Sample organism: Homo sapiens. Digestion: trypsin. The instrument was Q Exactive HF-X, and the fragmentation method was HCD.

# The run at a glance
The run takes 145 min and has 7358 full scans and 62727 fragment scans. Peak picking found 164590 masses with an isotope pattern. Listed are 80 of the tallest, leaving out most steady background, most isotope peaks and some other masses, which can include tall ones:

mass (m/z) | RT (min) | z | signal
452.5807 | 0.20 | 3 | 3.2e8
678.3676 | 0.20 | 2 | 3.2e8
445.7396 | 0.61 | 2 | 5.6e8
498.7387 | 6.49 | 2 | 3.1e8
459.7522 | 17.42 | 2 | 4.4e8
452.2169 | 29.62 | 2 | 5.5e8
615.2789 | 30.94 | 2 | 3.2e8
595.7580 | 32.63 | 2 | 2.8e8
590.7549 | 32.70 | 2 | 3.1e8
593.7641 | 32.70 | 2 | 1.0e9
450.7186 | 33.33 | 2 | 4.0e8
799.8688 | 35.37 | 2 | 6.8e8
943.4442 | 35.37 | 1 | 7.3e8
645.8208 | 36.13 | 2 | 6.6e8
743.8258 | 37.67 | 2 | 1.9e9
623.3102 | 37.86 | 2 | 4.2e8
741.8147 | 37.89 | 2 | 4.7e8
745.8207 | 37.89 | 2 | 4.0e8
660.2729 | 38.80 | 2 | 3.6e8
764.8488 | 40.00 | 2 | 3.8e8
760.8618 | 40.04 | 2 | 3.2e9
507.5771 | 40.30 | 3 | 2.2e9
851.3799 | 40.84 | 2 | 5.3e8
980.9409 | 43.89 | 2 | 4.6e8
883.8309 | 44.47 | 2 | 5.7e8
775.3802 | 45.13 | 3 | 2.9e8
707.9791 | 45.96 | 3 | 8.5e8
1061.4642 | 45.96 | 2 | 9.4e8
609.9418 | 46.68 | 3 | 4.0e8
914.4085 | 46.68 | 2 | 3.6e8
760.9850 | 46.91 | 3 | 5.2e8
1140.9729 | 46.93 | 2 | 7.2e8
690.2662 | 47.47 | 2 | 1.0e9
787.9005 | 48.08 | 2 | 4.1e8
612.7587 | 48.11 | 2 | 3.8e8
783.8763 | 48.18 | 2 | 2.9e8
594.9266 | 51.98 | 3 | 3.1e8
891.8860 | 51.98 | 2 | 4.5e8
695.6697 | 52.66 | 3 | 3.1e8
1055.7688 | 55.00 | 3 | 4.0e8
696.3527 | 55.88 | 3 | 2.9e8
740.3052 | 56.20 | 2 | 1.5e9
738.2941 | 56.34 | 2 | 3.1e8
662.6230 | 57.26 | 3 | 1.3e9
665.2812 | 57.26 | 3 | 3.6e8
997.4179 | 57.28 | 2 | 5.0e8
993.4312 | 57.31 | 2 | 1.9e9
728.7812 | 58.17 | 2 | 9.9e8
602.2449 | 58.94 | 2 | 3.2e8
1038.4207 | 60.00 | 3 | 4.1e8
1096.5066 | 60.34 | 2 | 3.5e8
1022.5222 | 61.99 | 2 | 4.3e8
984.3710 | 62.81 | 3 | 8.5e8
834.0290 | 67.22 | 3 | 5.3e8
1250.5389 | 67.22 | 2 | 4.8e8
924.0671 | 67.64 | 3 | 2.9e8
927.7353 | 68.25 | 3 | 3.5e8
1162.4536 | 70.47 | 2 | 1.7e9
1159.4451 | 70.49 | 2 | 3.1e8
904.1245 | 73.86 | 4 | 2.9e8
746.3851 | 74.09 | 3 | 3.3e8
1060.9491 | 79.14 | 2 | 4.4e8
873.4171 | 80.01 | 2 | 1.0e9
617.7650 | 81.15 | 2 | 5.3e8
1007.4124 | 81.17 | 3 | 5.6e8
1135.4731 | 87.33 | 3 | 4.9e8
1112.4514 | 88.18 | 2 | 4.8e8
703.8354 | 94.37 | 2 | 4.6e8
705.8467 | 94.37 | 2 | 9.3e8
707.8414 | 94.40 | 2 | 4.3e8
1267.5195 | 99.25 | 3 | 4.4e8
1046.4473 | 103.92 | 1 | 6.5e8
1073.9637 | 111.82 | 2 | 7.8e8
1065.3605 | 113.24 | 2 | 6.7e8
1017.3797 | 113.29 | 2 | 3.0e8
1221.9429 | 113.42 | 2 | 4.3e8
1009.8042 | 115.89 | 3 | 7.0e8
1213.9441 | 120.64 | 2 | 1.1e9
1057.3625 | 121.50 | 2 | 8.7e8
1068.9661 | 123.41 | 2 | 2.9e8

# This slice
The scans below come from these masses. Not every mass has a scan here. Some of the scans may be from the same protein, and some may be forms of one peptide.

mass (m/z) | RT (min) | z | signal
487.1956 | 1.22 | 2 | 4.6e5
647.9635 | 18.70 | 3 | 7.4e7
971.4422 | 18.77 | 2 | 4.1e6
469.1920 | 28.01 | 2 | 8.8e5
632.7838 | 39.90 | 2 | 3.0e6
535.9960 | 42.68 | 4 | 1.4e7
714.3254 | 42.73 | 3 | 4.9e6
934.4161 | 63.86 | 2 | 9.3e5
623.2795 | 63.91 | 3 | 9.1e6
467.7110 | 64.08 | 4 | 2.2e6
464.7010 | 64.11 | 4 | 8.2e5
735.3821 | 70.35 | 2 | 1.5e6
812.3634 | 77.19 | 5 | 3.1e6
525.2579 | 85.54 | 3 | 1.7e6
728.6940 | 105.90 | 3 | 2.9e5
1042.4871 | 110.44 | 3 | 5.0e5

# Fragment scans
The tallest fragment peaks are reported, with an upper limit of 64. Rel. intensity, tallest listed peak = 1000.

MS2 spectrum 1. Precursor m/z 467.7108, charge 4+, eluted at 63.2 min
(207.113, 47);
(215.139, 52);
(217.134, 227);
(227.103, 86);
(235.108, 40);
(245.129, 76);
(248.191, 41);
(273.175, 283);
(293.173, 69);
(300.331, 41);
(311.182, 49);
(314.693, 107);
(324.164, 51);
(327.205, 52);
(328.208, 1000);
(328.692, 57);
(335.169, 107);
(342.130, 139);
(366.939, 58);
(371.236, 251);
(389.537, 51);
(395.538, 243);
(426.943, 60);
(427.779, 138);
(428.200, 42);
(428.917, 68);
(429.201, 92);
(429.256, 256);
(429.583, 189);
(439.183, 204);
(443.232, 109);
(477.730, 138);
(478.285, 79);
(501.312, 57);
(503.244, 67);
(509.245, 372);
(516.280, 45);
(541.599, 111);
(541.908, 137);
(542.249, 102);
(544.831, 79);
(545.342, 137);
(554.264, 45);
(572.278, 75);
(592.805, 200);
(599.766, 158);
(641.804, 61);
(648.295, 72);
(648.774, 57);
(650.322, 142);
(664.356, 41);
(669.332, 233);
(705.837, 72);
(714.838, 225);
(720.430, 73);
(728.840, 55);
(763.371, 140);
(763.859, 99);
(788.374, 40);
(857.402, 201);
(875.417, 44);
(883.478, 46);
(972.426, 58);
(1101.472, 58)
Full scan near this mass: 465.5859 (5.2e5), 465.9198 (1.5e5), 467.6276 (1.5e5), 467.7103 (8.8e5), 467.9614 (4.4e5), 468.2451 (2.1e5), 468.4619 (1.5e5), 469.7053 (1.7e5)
Peaks accounted for: 217.134 a_2 | 245.129 b_2 | 311.182 y_2-NH3 | 324.164 b_3-H2O | 328.208 y_2 | 335.169 y_5++ | 342.130 internal-PED | 428.200 y_9+++ | 439.183 internal-PPED | 443.232 y_3 | 541.908 y_12+++ | 554.264 y_4-H2O | 572.278 y_4 | 592.805 y_9-H3PO4++ | 641.804 y_9++ | 648.774 b_10++ | 650.322 y_10-H3PO4++ | 669.332 y_5 | 714.838 y_11-H3PO4++ | 763.371 y_12-H3PO4++ | 788.374 internal-PEDFR(+6)H | 875.417 y_7-H3PO4
Candidate peptides:
* FPPEDFR(+6)HS(ph)PEDFR(+6): 99%
From: RNA-binding protein 12B (RBM12B, Q8IXT5)

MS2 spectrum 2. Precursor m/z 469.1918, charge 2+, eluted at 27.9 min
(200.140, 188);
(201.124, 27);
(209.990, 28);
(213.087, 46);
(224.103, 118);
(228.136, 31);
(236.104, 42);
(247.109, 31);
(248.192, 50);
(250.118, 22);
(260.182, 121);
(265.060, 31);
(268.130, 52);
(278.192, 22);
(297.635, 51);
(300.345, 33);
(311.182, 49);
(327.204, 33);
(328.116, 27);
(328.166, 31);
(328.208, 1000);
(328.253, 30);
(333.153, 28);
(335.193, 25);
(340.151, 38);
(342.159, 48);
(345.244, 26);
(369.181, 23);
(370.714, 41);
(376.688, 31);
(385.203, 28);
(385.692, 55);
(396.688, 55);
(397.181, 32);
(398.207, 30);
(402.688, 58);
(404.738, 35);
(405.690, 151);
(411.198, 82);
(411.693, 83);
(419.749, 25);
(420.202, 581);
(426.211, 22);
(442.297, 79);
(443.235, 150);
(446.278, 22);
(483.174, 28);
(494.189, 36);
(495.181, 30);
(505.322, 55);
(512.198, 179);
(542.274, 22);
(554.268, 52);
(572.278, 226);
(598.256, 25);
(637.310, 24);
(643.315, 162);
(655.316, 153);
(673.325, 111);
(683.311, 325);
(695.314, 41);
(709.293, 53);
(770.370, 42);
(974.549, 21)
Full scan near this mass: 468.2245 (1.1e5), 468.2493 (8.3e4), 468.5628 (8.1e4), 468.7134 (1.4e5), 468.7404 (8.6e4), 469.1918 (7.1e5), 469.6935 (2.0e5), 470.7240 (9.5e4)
Peaks accounted for: 265.060 b_2 | 268.130 b_3-H3PO4 | 311.182 y_2-NH3 | 328.208 y_2 | 376.688 y_6-H2O++ | 385.692 y_6++ | 420.202 prec-H3PO4++ | 426.211 y_3-NH3 | 443.235 y_3 | 512.198 b_5-H3PO4 | 554.268 y_4-H2O | 572.278 y_4 | 655.316 y_5-H2O | 673.325 y_5
Candidate peptides:
* S(ph)PTEDFR(+6): 99%
From: RNA-binding protein 12B (RBM12B, Q8IXT5)

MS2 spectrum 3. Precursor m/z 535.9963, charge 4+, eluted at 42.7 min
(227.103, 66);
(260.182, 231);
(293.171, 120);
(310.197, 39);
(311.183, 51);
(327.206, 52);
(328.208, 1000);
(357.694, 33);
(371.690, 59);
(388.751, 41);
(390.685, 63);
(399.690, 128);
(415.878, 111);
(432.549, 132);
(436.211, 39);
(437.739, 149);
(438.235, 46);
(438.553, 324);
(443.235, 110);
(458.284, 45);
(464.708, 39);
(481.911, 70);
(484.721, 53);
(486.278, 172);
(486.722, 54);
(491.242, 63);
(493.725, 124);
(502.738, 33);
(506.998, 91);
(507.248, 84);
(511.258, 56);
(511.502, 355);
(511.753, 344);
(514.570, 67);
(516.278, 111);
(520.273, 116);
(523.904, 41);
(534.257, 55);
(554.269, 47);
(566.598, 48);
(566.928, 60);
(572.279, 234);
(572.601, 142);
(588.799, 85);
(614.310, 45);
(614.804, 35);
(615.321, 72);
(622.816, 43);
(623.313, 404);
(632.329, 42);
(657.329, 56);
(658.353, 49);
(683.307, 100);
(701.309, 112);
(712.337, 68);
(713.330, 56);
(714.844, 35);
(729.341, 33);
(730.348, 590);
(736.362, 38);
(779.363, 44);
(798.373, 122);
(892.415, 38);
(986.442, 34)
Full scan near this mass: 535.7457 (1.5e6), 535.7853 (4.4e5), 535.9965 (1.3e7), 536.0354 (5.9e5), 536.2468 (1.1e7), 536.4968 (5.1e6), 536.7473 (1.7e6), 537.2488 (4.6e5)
Peaks accounted for: 227.103 internal-PE | 260.182 b_2 | 310.197 y_2-H2O | 311.183 y_2-NH3 | 328.208 y_2 | 390.685 y_6-H2O++ | 399.690 y_6++ | 443.235 y_3 | 458.284 a_4 | 486.278 b_4 | 511.502 prec-H3PO4++++ | 511.753 prec-H3PO4++++ 13C | 520.273 b_8++ | 523.904 b_12+++ | 554.269 y_4-H2O | 572.279 y_4 | 588.799 b_9++ | 615.321 b_5 | 623.313 b_10-H3PO4++ | 657.329 y_10-H3PO4++ | 683.307 y_5-H2O | 712.337 b_6-H2O | 714.844 y_11-H3PO4++ | 730.348 b_6 | 736.362 b_12-H3PO4++ | 779.363 y_12-H3PO4++ | 798.373 y_6 | 892.415 y_14-H3PO4++
Candidate peptides:
* R(+6)PPEEDFR(+6)HS(ph)PEEDFR(+6): 99%
From: RNA-binding protein 12B (RBM12B, Q8IXT5)

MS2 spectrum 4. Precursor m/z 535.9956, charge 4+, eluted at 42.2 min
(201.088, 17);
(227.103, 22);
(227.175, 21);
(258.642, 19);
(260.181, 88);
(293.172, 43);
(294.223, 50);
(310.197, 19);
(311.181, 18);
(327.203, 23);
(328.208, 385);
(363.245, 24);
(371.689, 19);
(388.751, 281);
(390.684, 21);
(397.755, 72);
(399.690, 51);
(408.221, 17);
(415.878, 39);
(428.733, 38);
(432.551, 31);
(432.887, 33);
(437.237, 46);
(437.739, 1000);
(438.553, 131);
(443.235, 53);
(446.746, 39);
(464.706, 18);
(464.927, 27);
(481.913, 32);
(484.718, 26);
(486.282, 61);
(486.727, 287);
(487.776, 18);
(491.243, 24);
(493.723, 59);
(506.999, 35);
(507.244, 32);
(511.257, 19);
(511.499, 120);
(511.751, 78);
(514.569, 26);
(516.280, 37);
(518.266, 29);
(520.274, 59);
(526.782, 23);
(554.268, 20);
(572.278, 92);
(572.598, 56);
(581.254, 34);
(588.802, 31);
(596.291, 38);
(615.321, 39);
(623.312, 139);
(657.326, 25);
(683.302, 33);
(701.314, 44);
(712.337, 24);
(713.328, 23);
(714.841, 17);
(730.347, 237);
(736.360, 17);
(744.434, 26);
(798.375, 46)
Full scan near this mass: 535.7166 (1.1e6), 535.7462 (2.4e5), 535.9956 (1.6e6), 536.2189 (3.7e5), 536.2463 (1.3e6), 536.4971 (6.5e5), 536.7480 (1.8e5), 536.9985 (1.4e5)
Same precursor as scan 3 and at about the same time. Recurring here: scan 3's b_6, b_8++, b_9++, y_2, y_3, y_4, y_6 and y_6++.
Peaks accounted for: 260.181 b_2 | 310.197 y_2-H2O | 311.181 y_2-NH3 | 328.208 y_2 | 390.684 y_6-H2O++ | 399.690 y_6++ | 443.235 y_3 | 486.282 b_4 | 511.499 prec-H3PO4++++ | 511.751 prec-H3PO4++++ 13C | 520.274 b_8++ | 554.268 y_4-H2O | 572.278 y_4 | 588.802 b_9++ | 615.321 b_5 | 623.312 b_10-H3PO4++ | 657.326 y_10-H3PO4++ | 701.314 y_5 | 712.337 b_6-H2O | 714.841 y_11-H3PO4++ | 730.347 b_6 | 736.360 b_12-H3PO4++ | 798.375 y_6
Candidate peptides:
* R(+6)PPEEDFR(+6)HS(ph)PEEDFR(+6): 99%
From: RNA-binding protein 12B (RBM12B, Q8IXT5)

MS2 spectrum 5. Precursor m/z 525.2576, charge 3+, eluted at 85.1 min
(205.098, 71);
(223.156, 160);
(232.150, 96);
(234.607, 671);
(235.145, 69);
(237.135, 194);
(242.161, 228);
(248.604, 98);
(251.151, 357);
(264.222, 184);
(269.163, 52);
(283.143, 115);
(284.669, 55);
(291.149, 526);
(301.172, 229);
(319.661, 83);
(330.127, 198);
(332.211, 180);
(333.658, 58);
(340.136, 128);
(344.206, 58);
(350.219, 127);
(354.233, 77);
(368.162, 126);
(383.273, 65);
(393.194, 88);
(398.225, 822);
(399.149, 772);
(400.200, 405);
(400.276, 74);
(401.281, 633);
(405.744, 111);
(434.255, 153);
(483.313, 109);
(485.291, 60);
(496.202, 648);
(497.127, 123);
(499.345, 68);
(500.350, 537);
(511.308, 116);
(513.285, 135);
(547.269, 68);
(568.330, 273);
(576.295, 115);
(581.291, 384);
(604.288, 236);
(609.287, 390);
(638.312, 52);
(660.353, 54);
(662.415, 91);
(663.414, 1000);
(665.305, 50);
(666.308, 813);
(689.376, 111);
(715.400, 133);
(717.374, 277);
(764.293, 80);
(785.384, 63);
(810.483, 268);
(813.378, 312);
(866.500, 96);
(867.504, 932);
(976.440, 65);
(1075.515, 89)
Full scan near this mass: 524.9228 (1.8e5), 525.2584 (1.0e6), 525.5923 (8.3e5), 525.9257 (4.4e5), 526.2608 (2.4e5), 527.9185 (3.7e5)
Peaks accounted for: 205.098 internal-GF | 223.156 internal-HL-CO | 232.150 b_2-H3PO4 | 237.135 internal-VH | 248.604 b_4-H3PO4++ | 251.151 internal-HL | 264.222 y_2 | 330.127 b_2 | 332.211 y_5++ | 333.658 b_6-H3PO4++ | 350.219 internal-VHL | 368.162 internal-GFY | 383.273 y_3-H2O | 399.149 b_3-H3PO4 | 400.200 internal-YVH | 401.281 y_3 | 405.744 y_6++ | 434.255 y_7++ | 496.202 b_4-H3PO4 | 497.127 b_3 | 500.350 y_4 | 513.285 internal-YVHL | 547.269 internal-FYVH | 609.287 b_5-H3PO4 | 663.414 y_5 | 666.308 b_6-H3PO4 | 810.483 y_6 | 813.378 b_7-H3PO4 | 867.504 y_7 | 976.440 b_8-H3PO4 | 1075.515 b_9-H3PO4
Candidate peptides:
* S(ph)R(+6)S(ph)PLGFYVHLK(+4): 99%
From: RNA-binding protein 12B (RBM12B, Q8IXT5)

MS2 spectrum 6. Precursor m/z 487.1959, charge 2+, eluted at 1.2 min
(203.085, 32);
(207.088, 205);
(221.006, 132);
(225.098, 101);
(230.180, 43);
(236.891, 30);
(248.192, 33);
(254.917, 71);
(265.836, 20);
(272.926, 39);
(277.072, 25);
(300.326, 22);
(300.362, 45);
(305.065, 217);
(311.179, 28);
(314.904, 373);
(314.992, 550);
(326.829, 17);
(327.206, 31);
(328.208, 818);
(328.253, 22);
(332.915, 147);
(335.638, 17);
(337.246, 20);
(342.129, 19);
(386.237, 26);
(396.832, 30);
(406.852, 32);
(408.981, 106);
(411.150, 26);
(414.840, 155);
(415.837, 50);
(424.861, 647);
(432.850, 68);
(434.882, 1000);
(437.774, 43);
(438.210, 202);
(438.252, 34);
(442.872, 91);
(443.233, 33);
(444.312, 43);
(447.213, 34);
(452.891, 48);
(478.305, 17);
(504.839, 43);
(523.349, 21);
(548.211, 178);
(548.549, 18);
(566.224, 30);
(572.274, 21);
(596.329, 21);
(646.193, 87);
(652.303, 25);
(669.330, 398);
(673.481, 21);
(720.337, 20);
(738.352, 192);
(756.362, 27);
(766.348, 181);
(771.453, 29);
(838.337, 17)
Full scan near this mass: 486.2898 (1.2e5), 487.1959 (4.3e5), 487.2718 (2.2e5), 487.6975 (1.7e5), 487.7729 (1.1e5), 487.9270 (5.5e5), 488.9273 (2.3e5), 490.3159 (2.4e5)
Compared with scan 1, the neutral mass is about 894.44 Da lighter. Recurring here: scan 1's y_2, y_3, y_4 and y_5.
Peaks accounted for: 207.088 b_2-H3PO4 | 277.072 a_2 | 305.065 b_2 | 311.179 y_2-NH3 | 328.208 y_2 | 342.129 internal-PED | 438.210 prec-H3PO4++ | 443.233 y_3 | 548.211 b_5-H3PO4 | 572.274 y_4 | 646.193 b_5 | 652.303 y_5-NH3 | 669.330 y_5 | 738.352 y_6-H3PO4
Candidate peptides:
* HS(ph)PEDFR(+6): 99%
From: RNA-binding protein 12B (RBM12B, Q8IXT5)

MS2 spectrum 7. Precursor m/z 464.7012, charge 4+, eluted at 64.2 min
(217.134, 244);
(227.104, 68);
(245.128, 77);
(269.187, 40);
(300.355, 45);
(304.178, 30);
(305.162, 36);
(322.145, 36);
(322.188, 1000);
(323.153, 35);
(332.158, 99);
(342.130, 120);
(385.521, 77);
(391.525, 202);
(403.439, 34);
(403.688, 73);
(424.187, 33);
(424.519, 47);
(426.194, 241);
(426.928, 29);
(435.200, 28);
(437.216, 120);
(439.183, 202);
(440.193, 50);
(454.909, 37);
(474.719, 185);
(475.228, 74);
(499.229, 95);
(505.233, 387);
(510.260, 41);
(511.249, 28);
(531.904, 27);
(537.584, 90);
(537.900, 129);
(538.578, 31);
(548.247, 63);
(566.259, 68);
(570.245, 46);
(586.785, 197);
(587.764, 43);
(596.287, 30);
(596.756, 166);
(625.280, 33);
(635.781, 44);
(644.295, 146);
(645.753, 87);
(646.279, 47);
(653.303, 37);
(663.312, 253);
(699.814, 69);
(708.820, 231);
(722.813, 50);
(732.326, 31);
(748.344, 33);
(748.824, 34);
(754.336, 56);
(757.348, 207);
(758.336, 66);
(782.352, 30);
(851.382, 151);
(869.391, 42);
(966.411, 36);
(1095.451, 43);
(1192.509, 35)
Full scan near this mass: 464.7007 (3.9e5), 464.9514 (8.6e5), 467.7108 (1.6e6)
Relative to scan 1, the neutral mass is about 12.04 Da lighter. The peaks in common include that scan's b_2. Shifted by that mass, divided by the ion's charge: that scan's y_9++ to 635.781, y_9+++ to 424.187, y_12+++ to 537.900.
Peaks accounted for: 217.134 a_2 | 227.104 internal-PE | 245.128 b_2 | 304.178 y_2-H2O | 305.162 y_2-NH3 | 322.188 y_2 | 323.153 y_5-H2O++ | 332.158 y_5++ | 342.130 internal-PED | 424.187 y_9+++ | 424.519 y_9+++ 13C | 435.200 y_7-H3PO4++ | 437.216 y_3 | 439.183 internal-PPED | 505.233 b_8-NH3++ | 537.900 y_12+++ | 548.247 y_4-H2O | 566.259 y_4 | 570.245 y_13+++ | 586.785 y_9-H3PO4++ | 635.781 y_9++ | 644.295 y_10-H3PO4++ | 646.279 y_5-NH3 | 663.312 y_5 | 708.820 y_11-H3PO4++ | 732.326 y_6-H3PO4 | 757.348 y_12-H3PO4++ | 869.391 y_7-H3PO4
Candidate peptides:
* FPPEDFRHS(ph)PEDFR: 99%
From: RNA-binding protein 12B (RBM12B, Q8IXT5)

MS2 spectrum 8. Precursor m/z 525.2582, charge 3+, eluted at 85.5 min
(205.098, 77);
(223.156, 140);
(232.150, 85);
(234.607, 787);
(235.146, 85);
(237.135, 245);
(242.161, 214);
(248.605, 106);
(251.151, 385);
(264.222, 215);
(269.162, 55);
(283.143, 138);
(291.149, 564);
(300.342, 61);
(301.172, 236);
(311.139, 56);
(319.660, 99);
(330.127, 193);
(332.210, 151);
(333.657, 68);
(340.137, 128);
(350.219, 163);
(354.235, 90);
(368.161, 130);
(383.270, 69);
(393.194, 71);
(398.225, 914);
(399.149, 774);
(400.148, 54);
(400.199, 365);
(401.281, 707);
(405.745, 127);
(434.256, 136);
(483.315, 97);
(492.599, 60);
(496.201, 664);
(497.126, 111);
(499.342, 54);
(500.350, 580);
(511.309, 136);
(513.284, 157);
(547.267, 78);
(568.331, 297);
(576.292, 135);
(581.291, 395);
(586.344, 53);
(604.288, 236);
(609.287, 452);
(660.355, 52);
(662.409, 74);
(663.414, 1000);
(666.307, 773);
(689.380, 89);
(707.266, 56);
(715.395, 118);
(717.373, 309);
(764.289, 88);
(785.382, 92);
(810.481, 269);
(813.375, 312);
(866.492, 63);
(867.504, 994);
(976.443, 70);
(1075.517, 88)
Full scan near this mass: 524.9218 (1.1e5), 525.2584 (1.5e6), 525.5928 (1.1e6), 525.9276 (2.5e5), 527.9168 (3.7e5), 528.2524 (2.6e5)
The same precursor as scan 5 and at about the same time. Recurring here: that scan's y_3, y_4, y_5, y_5++, y_6, y_6++, y_7 and y_7++.
Peaks accounted for: 205.098 internal-GF | 223.156 internal-HL-CO | 232.150 b_2-H3PO4 | 237.135 internal-VH | 248.605 b_4-H3PO4++ | 251.151 internal-HL | 264.222 y_2 | 283.143 internal-FY-CO | 311.139 internal-FY | 330.127 b_2 | 332.210 y_5++ | 333.657 b_6-H3PO4++ | 350.219 internal-VHL | 368.161 internal-GFY | 383.270 y_3-H2O | 399.149 b_3-H3PO4 | 400.199 internal-YVH | 401.281 y_3 | 405.745 y_6++ | 434.256 y_7++ | 492.599 prec-H3PO4+++ | 496.201 b_4-H3PO4 | 497.126 b_3 | 500.350 y_4 | 513.284 internal-YVHL | 547.267 internal-FYVH | 609.287 b_5-H3PO4 | 663.414 y_5 | 666.307 b_6-H3PO4 | 707.266 b_5 | 764.289 b_6 | 810.481 y_6 | 813.375 b_7-H3PO4 | 867.504 y_7 | 976.443 b_8-H3PO4 | 1075.517 b_9-H3PO4
Candidate peptides:
* S(ph)R(+6)S(ph)PLGFYVHLK(+4): 99%
From: RNA-binding protein 12B (RBM12B, Q8IXT5)

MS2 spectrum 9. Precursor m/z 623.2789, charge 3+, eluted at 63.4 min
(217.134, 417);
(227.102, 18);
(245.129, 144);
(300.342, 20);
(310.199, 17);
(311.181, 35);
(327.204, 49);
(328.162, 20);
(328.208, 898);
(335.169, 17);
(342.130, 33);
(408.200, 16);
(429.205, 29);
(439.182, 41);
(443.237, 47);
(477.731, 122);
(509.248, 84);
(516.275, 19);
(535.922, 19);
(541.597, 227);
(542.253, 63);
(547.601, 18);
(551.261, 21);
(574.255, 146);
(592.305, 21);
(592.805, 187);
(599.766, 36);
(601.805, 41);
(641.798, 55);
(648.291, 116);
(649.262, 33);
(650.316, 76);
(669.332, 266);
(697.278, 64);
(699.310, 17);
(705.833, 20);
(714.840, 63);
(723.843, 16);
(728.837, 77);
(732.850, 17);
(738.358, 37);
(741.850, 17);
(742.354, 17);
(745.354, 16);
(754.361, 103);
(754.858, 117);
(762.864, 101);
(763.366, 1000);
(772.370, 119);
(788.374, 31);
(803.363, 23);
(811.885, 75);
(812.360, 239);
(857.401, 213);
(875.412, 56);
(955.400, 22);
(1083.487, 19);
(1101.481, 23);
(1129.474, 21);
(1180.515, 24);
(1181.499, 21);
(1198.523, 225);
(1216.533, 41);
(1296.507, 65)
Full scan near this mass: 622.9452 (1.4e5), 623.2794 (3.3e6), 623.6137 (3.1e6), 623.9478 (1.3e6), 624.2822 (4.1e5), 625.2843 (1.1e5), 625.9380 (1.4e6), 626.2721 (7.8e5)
The same neutral mass as scan 1, at another charge and at about the same time. The peaks in common include that scan's b_2, y_2, y_3, y_5, y_5++ and y_9++.
Peaks accounted for: 217.134 a_2 | 227.102 internal-PE | 245.129 b_2 | 310.199 y_2-H2O | 311.181 y_2-NH3 | 328.208 y_2 | 335.169 y_5++ | 342.130 internal-PED | 439.182 internal-PPED | 443.237 y_3 | 551.261 b_9-H3PO4++ | 574.255 y_13+++ | 592.805 y_9-H3PO4++ | 641.798 y_9++ | 650.316 y_10-H3PO4++ | 669.332 y_5 | 699.310 y_10++ | 714.840 y_11-H3PO4++ | 738.358 y_6-H3PO4 | 763.366 y_12-H3PO4++ | 803.363 y_12-H2O++ | 811.885 y_13-H3PO4++ | 812.360 y_12++ | 875.412 y_7-H3PO4 | 1181.499 b_9-H2O
Candidate peptides:
* FPPEDFR(+6)HS(ph)PEDFR(+6): 99%
From: RNA-binding protein 12B (RBM12B, Q8IXT5)

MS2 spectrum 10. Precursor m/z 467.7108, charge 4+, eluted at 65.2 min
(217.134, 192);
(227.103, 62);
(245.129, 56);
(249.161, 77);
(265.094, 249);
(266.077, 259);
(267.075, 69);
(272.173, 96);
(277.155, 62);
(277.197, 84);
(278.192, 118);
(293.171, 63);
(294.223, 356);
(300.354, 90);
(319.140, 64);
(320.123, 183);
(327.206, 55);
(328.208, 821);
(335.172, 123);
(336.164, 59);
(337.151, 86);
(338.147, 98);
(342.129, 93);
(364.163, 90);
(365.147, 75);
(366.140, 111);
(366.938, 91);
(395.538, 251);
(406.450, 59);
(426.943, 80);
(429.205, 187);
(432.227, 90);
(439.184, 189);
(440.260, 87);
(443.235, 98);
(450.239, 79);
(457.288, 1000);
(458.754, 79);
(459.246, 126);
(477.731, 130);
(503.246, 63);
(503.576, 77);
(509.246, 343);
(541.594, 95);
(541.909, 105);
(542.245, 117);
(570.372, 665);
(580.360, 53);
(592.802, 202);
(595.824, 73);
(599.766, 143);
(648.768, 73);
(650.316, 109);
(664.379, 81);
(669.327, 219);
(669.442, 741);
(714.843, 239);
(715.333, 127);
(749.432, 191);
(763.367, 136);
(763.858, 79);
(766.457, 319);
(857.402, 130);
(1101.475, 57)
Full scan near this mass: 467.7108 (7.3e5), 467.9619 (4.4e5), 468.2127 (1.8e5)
The same precursor as scan 1, but 2 min later. Recurring here: scan 1's b_2, b_10++, y_2, y_3, y_5, y_5++ and y_12+++.
Peaks accounted for: 217.134 a_2 | 245.129 b_2 | 328.208 y_2 | 335.172 y_5++ | 342.129 internal-PED | 439.184 internal-PPED | 443.235 y_3 | 541.909 y_12+++ | 542.245 y_12+++ 13C | 592.802 y_9-H3PO4++ | 648.768 b_10++ | 650.316 y_10-H3PO4++ | 669.327 y_5 | 714.843 y_11-H3PO4++ | 763.367 y_12-H3PO4++
Candidate peptides:
* FPPEDFR(+6)HS(ph)PEDFR(+6): 99%
From: RNA-binding protein 12B (RBM12B, Q8IXT5)

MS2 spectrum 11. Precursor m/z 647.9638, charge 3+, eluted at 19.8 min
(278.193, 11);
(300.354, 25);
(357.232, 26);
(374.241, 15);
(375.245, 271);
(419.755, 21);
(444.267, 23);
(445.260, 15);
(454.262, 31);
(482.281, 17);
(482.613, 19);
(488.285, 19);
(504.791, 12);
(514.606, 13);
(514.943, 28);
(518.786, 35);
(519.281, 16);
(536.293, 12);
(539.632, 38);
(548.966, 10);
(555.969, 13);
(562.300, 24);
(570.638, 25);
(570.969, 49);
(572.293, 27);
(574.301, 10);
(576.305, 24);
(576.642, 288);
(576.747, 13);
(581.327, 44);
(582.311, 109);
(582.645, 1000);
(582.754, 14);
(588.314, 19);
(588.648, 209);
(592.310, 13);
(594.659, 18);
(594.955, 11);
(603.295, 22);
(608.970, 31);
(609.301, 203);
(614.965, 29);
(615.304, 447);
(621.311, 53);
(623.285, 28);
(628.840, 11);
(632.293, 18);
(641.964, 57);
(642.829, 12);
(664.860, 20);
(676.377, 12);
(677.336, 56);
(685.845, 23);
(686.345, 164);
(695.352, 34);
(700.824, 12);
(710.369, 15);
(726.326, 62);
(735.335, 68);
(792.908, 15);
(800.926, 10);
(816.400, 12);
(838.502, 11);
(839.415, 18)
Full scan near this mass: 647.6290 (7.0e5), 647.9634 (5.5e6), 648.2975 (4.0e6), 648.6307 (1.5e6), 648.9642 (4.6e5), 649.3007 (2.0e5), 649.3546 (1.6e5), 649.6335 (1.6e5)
Peaks accounted for: 278.193 y_2 | 375.245 y_3 | 419.755 b_7++ | 444.267 y_4-H3PO4 | 454.262 b_8-H3PO4++ | 518.786 b_9-H3PO4++ | 581.327 y_5-H3PO4 | 615.304 prec-H3PO4+++ | 623.285 b_10-H2O++ | 632.293 b_10++ | 641.964 prec-H2O+++ | 676.377 b_6 | 700.824 b_11++ | 710.369 y_6-H3PO4 | 735.335 b_12-H3PO4++ | 838.502 b_7 | 839.415 y_7-H3PO4
Candidate peptides:
* EGDVLR(+6)R(+6)S(ph)EEHS(ph)PPR(+6): 99%
From: RNA-binding protein 12B (RBM12B, Q8IXT5)

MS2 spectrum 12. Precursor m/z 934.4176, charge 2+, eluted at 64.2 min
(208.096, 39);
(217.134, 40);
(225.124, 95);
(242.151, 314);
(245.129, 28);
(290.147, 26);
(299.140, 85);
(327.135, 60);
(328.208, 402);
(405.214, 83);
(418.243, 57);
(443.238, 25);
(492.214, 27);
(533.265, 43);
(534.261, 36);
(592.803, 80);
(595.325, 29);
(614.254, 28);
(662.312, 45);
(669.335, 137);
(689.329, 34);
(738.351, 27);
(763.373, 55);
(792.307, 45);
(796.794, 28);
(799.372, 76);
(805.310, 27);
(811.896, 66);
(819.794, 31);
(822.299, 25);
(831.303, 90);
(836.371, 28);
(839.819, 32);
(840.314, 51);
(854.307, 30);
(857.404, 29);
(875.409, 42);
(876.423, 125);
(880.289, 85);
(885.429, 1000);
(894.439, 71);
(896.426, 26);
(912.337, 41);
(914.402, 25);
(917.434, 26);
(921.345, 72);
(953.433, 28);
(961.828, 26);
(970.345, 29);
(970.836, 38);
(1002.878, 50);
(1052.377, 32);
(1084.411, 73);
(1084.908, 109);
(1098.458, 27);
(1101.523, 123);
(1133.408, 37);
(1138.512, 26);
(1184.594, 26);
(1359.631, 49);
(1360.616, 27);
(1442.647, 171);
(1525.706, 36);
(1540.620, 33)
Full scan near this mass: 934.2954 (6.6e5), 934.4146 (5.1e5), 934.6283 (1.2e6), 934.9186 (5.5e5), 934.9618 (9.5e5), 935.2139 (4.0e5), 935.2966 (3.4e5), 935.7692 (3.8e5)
Same neutral mass as scan 9, in a different charge state. Recurring here: scan 9's b_2, y_2, y_3 and y_5.
Peaks accounted for: 217.134 a_2 | 245.129 b_2 | 328.208 y_2 | 443.238 y_3 | 592.803 y_9-H3PO4++ | 614.254 internal-FR(+6)HS(ph) | 669.335 y_5 | 738.351 y_6-H3PO4 | 763.373 y_12-H3PO4++ | 811.896 y_13-H3PO4++ | 875.409 y_7-H3PO4 | 885.429 prec-H3PO4++ | 1101.523 b_9-H3PO4 | 1184.594 y_9-H3PO4 | 1442.647 b_12-H3PO4 | 1525.706 y_12-H3PO4 | 1540.620 b_12
Candidate peptides:
* FPPEDFR(+6)HS(ph)PEDFR(+6): 99%
From: RNA-binding protein 12B (RBM12B, Q8IXT5)

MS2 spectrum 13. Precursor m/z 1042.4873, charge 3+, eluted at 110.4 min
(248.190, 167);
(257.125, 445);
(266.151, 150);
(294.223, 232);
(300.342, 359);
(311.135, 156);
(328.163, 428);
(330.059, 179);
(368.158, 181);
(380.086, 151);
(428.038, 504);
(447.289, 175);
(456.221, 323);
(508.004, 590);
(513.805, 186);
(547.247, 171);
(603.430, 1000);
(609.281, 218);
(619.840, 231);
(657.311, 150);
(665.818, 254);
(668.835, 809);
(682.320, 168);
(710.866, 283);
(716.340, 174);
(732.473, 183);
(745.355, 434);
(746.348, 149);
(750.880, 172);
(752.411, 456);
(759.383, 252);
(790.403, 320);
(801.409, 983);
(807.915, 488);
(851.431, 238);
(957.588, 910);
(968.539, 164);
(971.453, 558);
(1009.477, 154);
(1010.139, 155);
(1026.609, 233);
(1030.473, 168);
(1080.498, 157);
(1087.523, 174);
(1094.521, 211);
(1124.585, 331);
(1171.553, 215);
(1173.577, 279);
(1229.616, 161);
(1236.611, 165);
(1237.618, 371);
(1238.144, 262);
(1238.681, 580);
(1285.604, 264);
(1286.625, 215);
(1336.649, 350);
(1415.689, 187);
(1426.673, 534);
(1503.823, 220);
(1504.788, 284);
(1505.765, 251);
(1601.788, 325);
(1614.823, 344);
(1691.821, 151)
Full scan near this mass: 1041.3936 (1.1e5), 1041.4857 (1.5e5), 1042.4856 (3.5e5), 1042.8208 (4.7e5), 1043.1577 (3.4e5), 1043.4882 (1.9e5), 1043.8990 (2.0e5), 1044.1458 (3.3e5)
Peaks accounted for: 257.125 b_3 | 266.151 internal-PPA | 294.223 y_2 | 311.135 b_4-NH3 | 328.163 b_4 | 380.086 internal-PDS(ph) | 456.221 b_5 | 513.805 y_9-H3PO4++ | 603.430 y_5 | 619.840 y_11-H3PO4++ | 668.835 y_11++ | 682.320 b_7 | 732.473 y_6 | 752.411 y_14-H3PO4++ | 801.409 y_14++ | 957.588 y_8 | 1026.609 y_9-H3PO4 | 1124.585 y_9 | 1173.577 y_22-H3PO4++ | 1238.681 y_11-H3PO4 | 1286.625 y_24-H3PO4++ | 1336.649 y_11 | 1426.673 b_15-H3PO4 | 1503.823 y_14-H3PO4 | 1601.788 y_14 | 1691.821 b_18-H3PO4
Candidate peptides:
* GQAAQPEPS(ph)TGFTATPPAPDS(ph)PQEPLVLR(+6): 25%
* GQAAQPEPSTGFTAT(ph)PPAPDS(ph)PQEPLVLR(+6): 25%
* GQAAQPEPSTGFT(ph)ATPPAPDS(ph)PQEPLVLR(+6): 20%
* GQAAQPEPST(ph)GFTATPPAPDS(ph)PQEPLVLR(+6): 15%
Localization is not certain.
From: Transmembrane and ubiquitin-like domain-containing protein 1 (TMUB1, Q9BVT8)

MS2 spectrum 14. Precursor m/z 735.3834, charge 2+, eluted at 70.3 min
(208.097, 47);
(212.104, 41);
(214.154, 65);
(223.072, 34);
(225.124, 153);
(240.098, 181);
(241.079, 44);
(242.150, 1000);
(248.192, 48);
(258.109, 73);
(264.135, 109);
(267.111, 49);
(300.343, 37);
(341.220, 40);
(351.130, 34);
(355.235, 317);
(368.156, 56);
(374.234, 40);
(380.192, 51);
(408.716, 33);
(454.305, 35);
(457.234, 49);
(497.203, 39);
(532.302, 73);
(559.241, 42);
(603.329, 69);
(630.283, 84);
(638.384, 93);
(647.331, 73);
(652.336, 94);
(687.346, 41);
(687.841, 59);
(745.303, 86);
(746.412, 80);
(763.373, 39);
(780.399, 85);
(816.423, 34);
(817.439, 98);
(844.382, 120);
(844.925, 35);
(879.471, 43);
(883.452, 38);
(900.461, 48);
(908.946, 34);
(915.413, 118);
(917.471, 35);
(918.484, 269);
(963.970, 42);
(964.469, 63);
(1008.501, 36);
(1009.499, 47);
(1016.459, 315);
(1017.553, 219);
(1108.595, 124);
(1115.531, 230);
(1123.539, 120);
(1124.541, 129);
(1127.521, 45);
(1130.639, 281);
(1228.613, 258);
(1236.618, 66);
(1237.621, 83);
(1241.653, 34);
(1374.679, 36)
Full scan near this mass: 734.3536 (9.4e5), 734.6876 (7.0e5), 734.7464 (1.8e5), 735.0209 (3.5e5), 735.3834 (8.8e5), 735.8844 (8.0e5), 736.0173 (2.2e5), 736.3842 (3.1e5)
Peaks accounted for: 214.154 a_2 | 225.124 b_2-NH3 | 242.150 b_2 | 248.192 y_2 | 341.220 internal-QIV | 355.235 b_3 | 374.234 y_4-H3PO4 | 454.305 b_4 | 532.302 y_6-H3PO4 | 559.241 y_5 | 630.283 y_6 | 647.331 y_7-H3PO4 | 745.303 y_7 | 817.439 y_9-H3PO4 | 844.382 y_8 | 915.413 y_9 | 918.484 y_10-H3PO4 | 1016.459 y_10 | 1017.553 y_11-H3PO4 | 1115.531 y_11 | 1130.639 y_12-H3PO4 | 1228.613 y_12
Candidate peptides:
* IQIVTAVDASGS(ph)PK(+4): 95%
From: Nuclear receptor subfamily 2 group C member 2 (NR2C2, P49116)

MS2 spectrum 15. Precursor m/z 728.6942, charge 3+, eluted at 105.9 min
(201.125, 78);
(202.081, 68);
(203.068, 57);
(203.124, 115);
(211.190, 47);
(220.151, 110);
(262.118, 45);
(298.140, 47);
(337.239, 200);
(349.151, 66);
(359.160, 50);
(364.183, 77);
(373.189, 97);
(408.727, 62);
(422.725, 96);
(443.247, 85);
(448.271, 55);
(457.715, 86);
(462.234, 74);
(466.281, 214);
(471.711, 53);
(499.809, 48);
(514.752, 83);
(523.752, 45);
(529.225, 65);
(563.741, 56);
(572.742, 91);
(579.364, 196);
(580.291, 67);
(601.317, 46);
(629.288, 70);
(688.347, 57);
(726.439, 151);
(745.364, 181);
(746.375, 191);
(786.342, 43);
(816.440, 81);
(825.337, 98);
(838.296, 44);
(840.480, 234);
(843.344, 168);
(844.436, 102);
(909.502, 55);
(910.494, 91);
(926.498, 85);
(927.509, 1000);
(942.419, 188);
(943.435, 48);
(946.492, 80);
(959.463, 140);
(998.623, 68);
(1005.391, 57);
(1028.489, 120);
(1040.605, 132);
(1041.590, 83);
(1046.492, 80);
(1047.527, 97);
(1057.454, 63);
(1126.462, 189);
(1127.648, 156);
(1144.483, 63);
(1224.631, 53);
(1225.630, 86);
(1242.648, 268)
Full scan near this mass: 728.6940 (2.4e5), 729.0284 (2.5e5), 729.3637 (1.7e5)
Peaks accounted for: 201.125 internal-SL | 202.081 internal-SN | 203.068 internal-DS | 203.124 b_2-NH3 | 220.151 b_2 | 262.118 internal-NF | 337.239 y_3 | 349.151 internal-SNF | 359.160 internal-SGVD | 373.189 b_9-H3PO4++ | 422.725 b_10-H3PO4++ | 443.247 b_5-H3PO4 | 448.271 y_4-H2O | 462.234 internal-LSNF | 466.281 y_4 | 471.711 b_10++ | 523.752 b_12-H3PO4++ | 529.225 b_11++ | 563.741 b_12-H2O++ | 572.742 b_12++ | 579.364 y_5 | 580.291 b_13-H3PO4++ | 601.317 b_7-H3PO4 | 629.288 b_13++ | 688.347 b_8-H3PO4 | 726.439 y_6 | 745.364 b_9-H3PO4 | 825.337 b_9-H2O | 840.480 y_7 | 843.344 b_9 | 844.436 b_10-H3PO4 | 909.502 y_8-H2O | 910.494 y_8-NH3 | 927.509 y_8 | 942.419 b_10 | 959.463 b_11-H3PO4 | 1040.605 y_9 | 1046.492 b_12-H3PO4 | 1057.454 b_11 | 1126.462 b_12-H2O | 1144.483 b_12 | 1224.631 y_11-H2O | 1225.630 y_11-NH3 | 1242.648 y_11
Candidate peptides:
* GR(+6)PGS(ph)GTSGVDSLSNFIESVK(+4): 60%
* GR(+6)PGSGT(ph)SGVDSLSNFIESVK(+4): 25%
* GR(+6)PGSGTS(ph)GVDSLSNFIESVK(+4): 10%
Localization is not certain.
From: RNA-binding protein 12B (RBM12B, Q8IXT5)

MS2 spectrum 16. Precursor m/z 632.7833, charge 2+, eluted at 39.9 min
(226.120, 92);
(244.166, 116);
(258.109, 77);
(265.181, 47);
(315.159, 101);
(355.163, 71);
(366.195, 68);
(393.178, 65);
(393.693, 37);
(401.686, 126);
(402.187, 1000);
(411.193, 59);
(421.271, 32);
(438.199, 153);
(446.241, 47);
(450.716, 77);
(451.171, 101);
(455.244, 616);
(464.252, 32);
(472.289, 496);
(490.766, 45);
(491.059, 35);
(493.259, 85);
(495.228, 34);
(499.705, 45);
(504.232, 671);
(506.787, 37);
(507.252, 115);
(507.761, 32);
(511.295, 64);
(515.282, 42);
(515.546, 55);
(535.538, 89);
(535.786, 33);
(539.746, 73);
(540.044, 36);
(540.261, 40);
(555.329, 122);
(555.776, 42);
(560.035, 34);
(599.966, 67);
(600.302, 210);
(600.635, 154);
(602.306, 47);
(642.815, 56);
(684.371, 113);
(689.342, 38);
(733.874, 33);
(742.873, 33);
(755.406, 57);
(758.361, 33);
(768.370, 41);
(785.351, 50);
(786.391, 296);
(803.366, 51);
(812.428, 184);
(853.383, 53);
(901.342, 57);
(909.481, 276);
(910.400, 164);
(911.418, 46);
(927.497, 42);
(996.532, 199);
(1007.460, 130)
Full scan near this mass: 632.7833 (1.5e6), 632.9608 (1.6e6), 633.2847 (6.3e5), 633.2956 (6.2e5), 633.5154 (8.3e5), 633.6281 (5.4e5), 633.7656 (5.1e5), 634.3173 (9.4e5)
Peaks accounted for: 226.120 internal-APG | 258.109 b_3 | 355.163 b_4 | 455.244 y_9-H3PO4++ | 472.289 y_4 | 490.766 y_10-H3PO4++ | 495.228 y_9-H2O++ | 504.232 y_9++ | 539.746 y_10++ | 555.329 y_5-H3PO4 | 684.371 y_6-H3PO4 | 755.406 y_7-H3PO4 | 812.428 y_8-H3PO4 | 853.383 y_7 | 909.481 y_9-H3PO4 | 910.400 y_8 | 1007.460 y_9
Candidate peptides:
* GEAPGAET(ph)PSLR: 99%
From: Transmembrane and ubiquitin-like domain-containing protein 1 (TMUB1, Q9BVT8)

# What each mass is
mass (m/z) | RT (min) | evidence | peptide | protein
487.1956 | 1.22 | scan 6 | HS(ph)PEDFR(+6) | RBM12B
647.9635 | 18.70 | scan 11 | EGDVLR(+6)R(+6)S(ph)EEHS(ph)PPR(+6) | RBM12B
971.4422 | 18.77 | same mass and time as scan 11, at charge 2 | EGDVLR(+6)R(+6)S(ph)EEHS(ph)PPR(+6) | RBM12B
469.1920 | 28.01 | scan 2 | S(ph)PTEDFR(+6) | RBM12B
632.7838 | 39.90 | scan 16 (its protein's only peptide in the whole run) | GEAPGAET(ph)PSLR | TMUB1 (rests on one peptide)
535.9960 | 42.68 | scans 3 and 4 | R(+6)PPEEDFR(+6)HS(ph)PEEDFR(+6) | RBM12B
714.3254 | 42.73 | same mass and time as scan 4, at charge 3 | R(+6)PPEEDFR(+6)HS(ph)PEEDFR(+6) | RBM12B
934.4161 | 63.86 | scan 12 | FPPEDFR(+6)HS(ph)PEDFR(+6) | RBM12B
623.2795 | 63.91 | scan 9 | FPPEDFR(+6)HS(ph)PEDFR(+6) | RBM12B
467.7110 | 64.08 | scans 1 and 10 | FPPEDFR(+6)HS(ph)PEDFR(+6) | RBM12B
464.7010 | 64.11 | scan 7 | FPPEDFRHS(ph)PEDFR | RBM12B
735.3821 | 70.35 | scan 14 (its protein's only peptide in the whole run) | IQIVTAVDASGS(ph)PK(+4) | NR2C2 (rests on one peptide)
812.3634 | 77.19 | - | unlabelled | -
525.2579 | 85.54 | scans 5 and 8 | S(ph)R(+6)S(ph)PLGFYVHLK(+4) | RBM12B
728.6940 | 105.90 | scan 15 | GR(+6)PGS(ph)GTSGVDSLSNFIESVK(+4) (site uncertain) | RBM12B
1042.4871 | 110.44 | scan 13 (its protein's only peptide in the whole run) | GQAAQPEPS(ph)TGFTATPPAPDS(ph)PQEPLVLR(+6) (site uncertain) | TMUB1 (rests on one peptide)

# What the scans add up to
- Scans 1, 2, 3, 4, 5, 6, 7, 8, 9, 10, 11, 12 and 15: 7 peptides of RNA-binding protein 12B (RBM12B, Q8IXT5). These scans cover residues 94-114, 243-257, 278-289, 567-580, 638-644 and 701-716 of its 1001 residues.
- Scans 13 and 16: 2 peptides of Transmembrane and ubiquitin-like domain-containing protein 1 (TMUB1, Q9BVT8). These scans cover residues 64-75 and 78-106 of its 246 residues.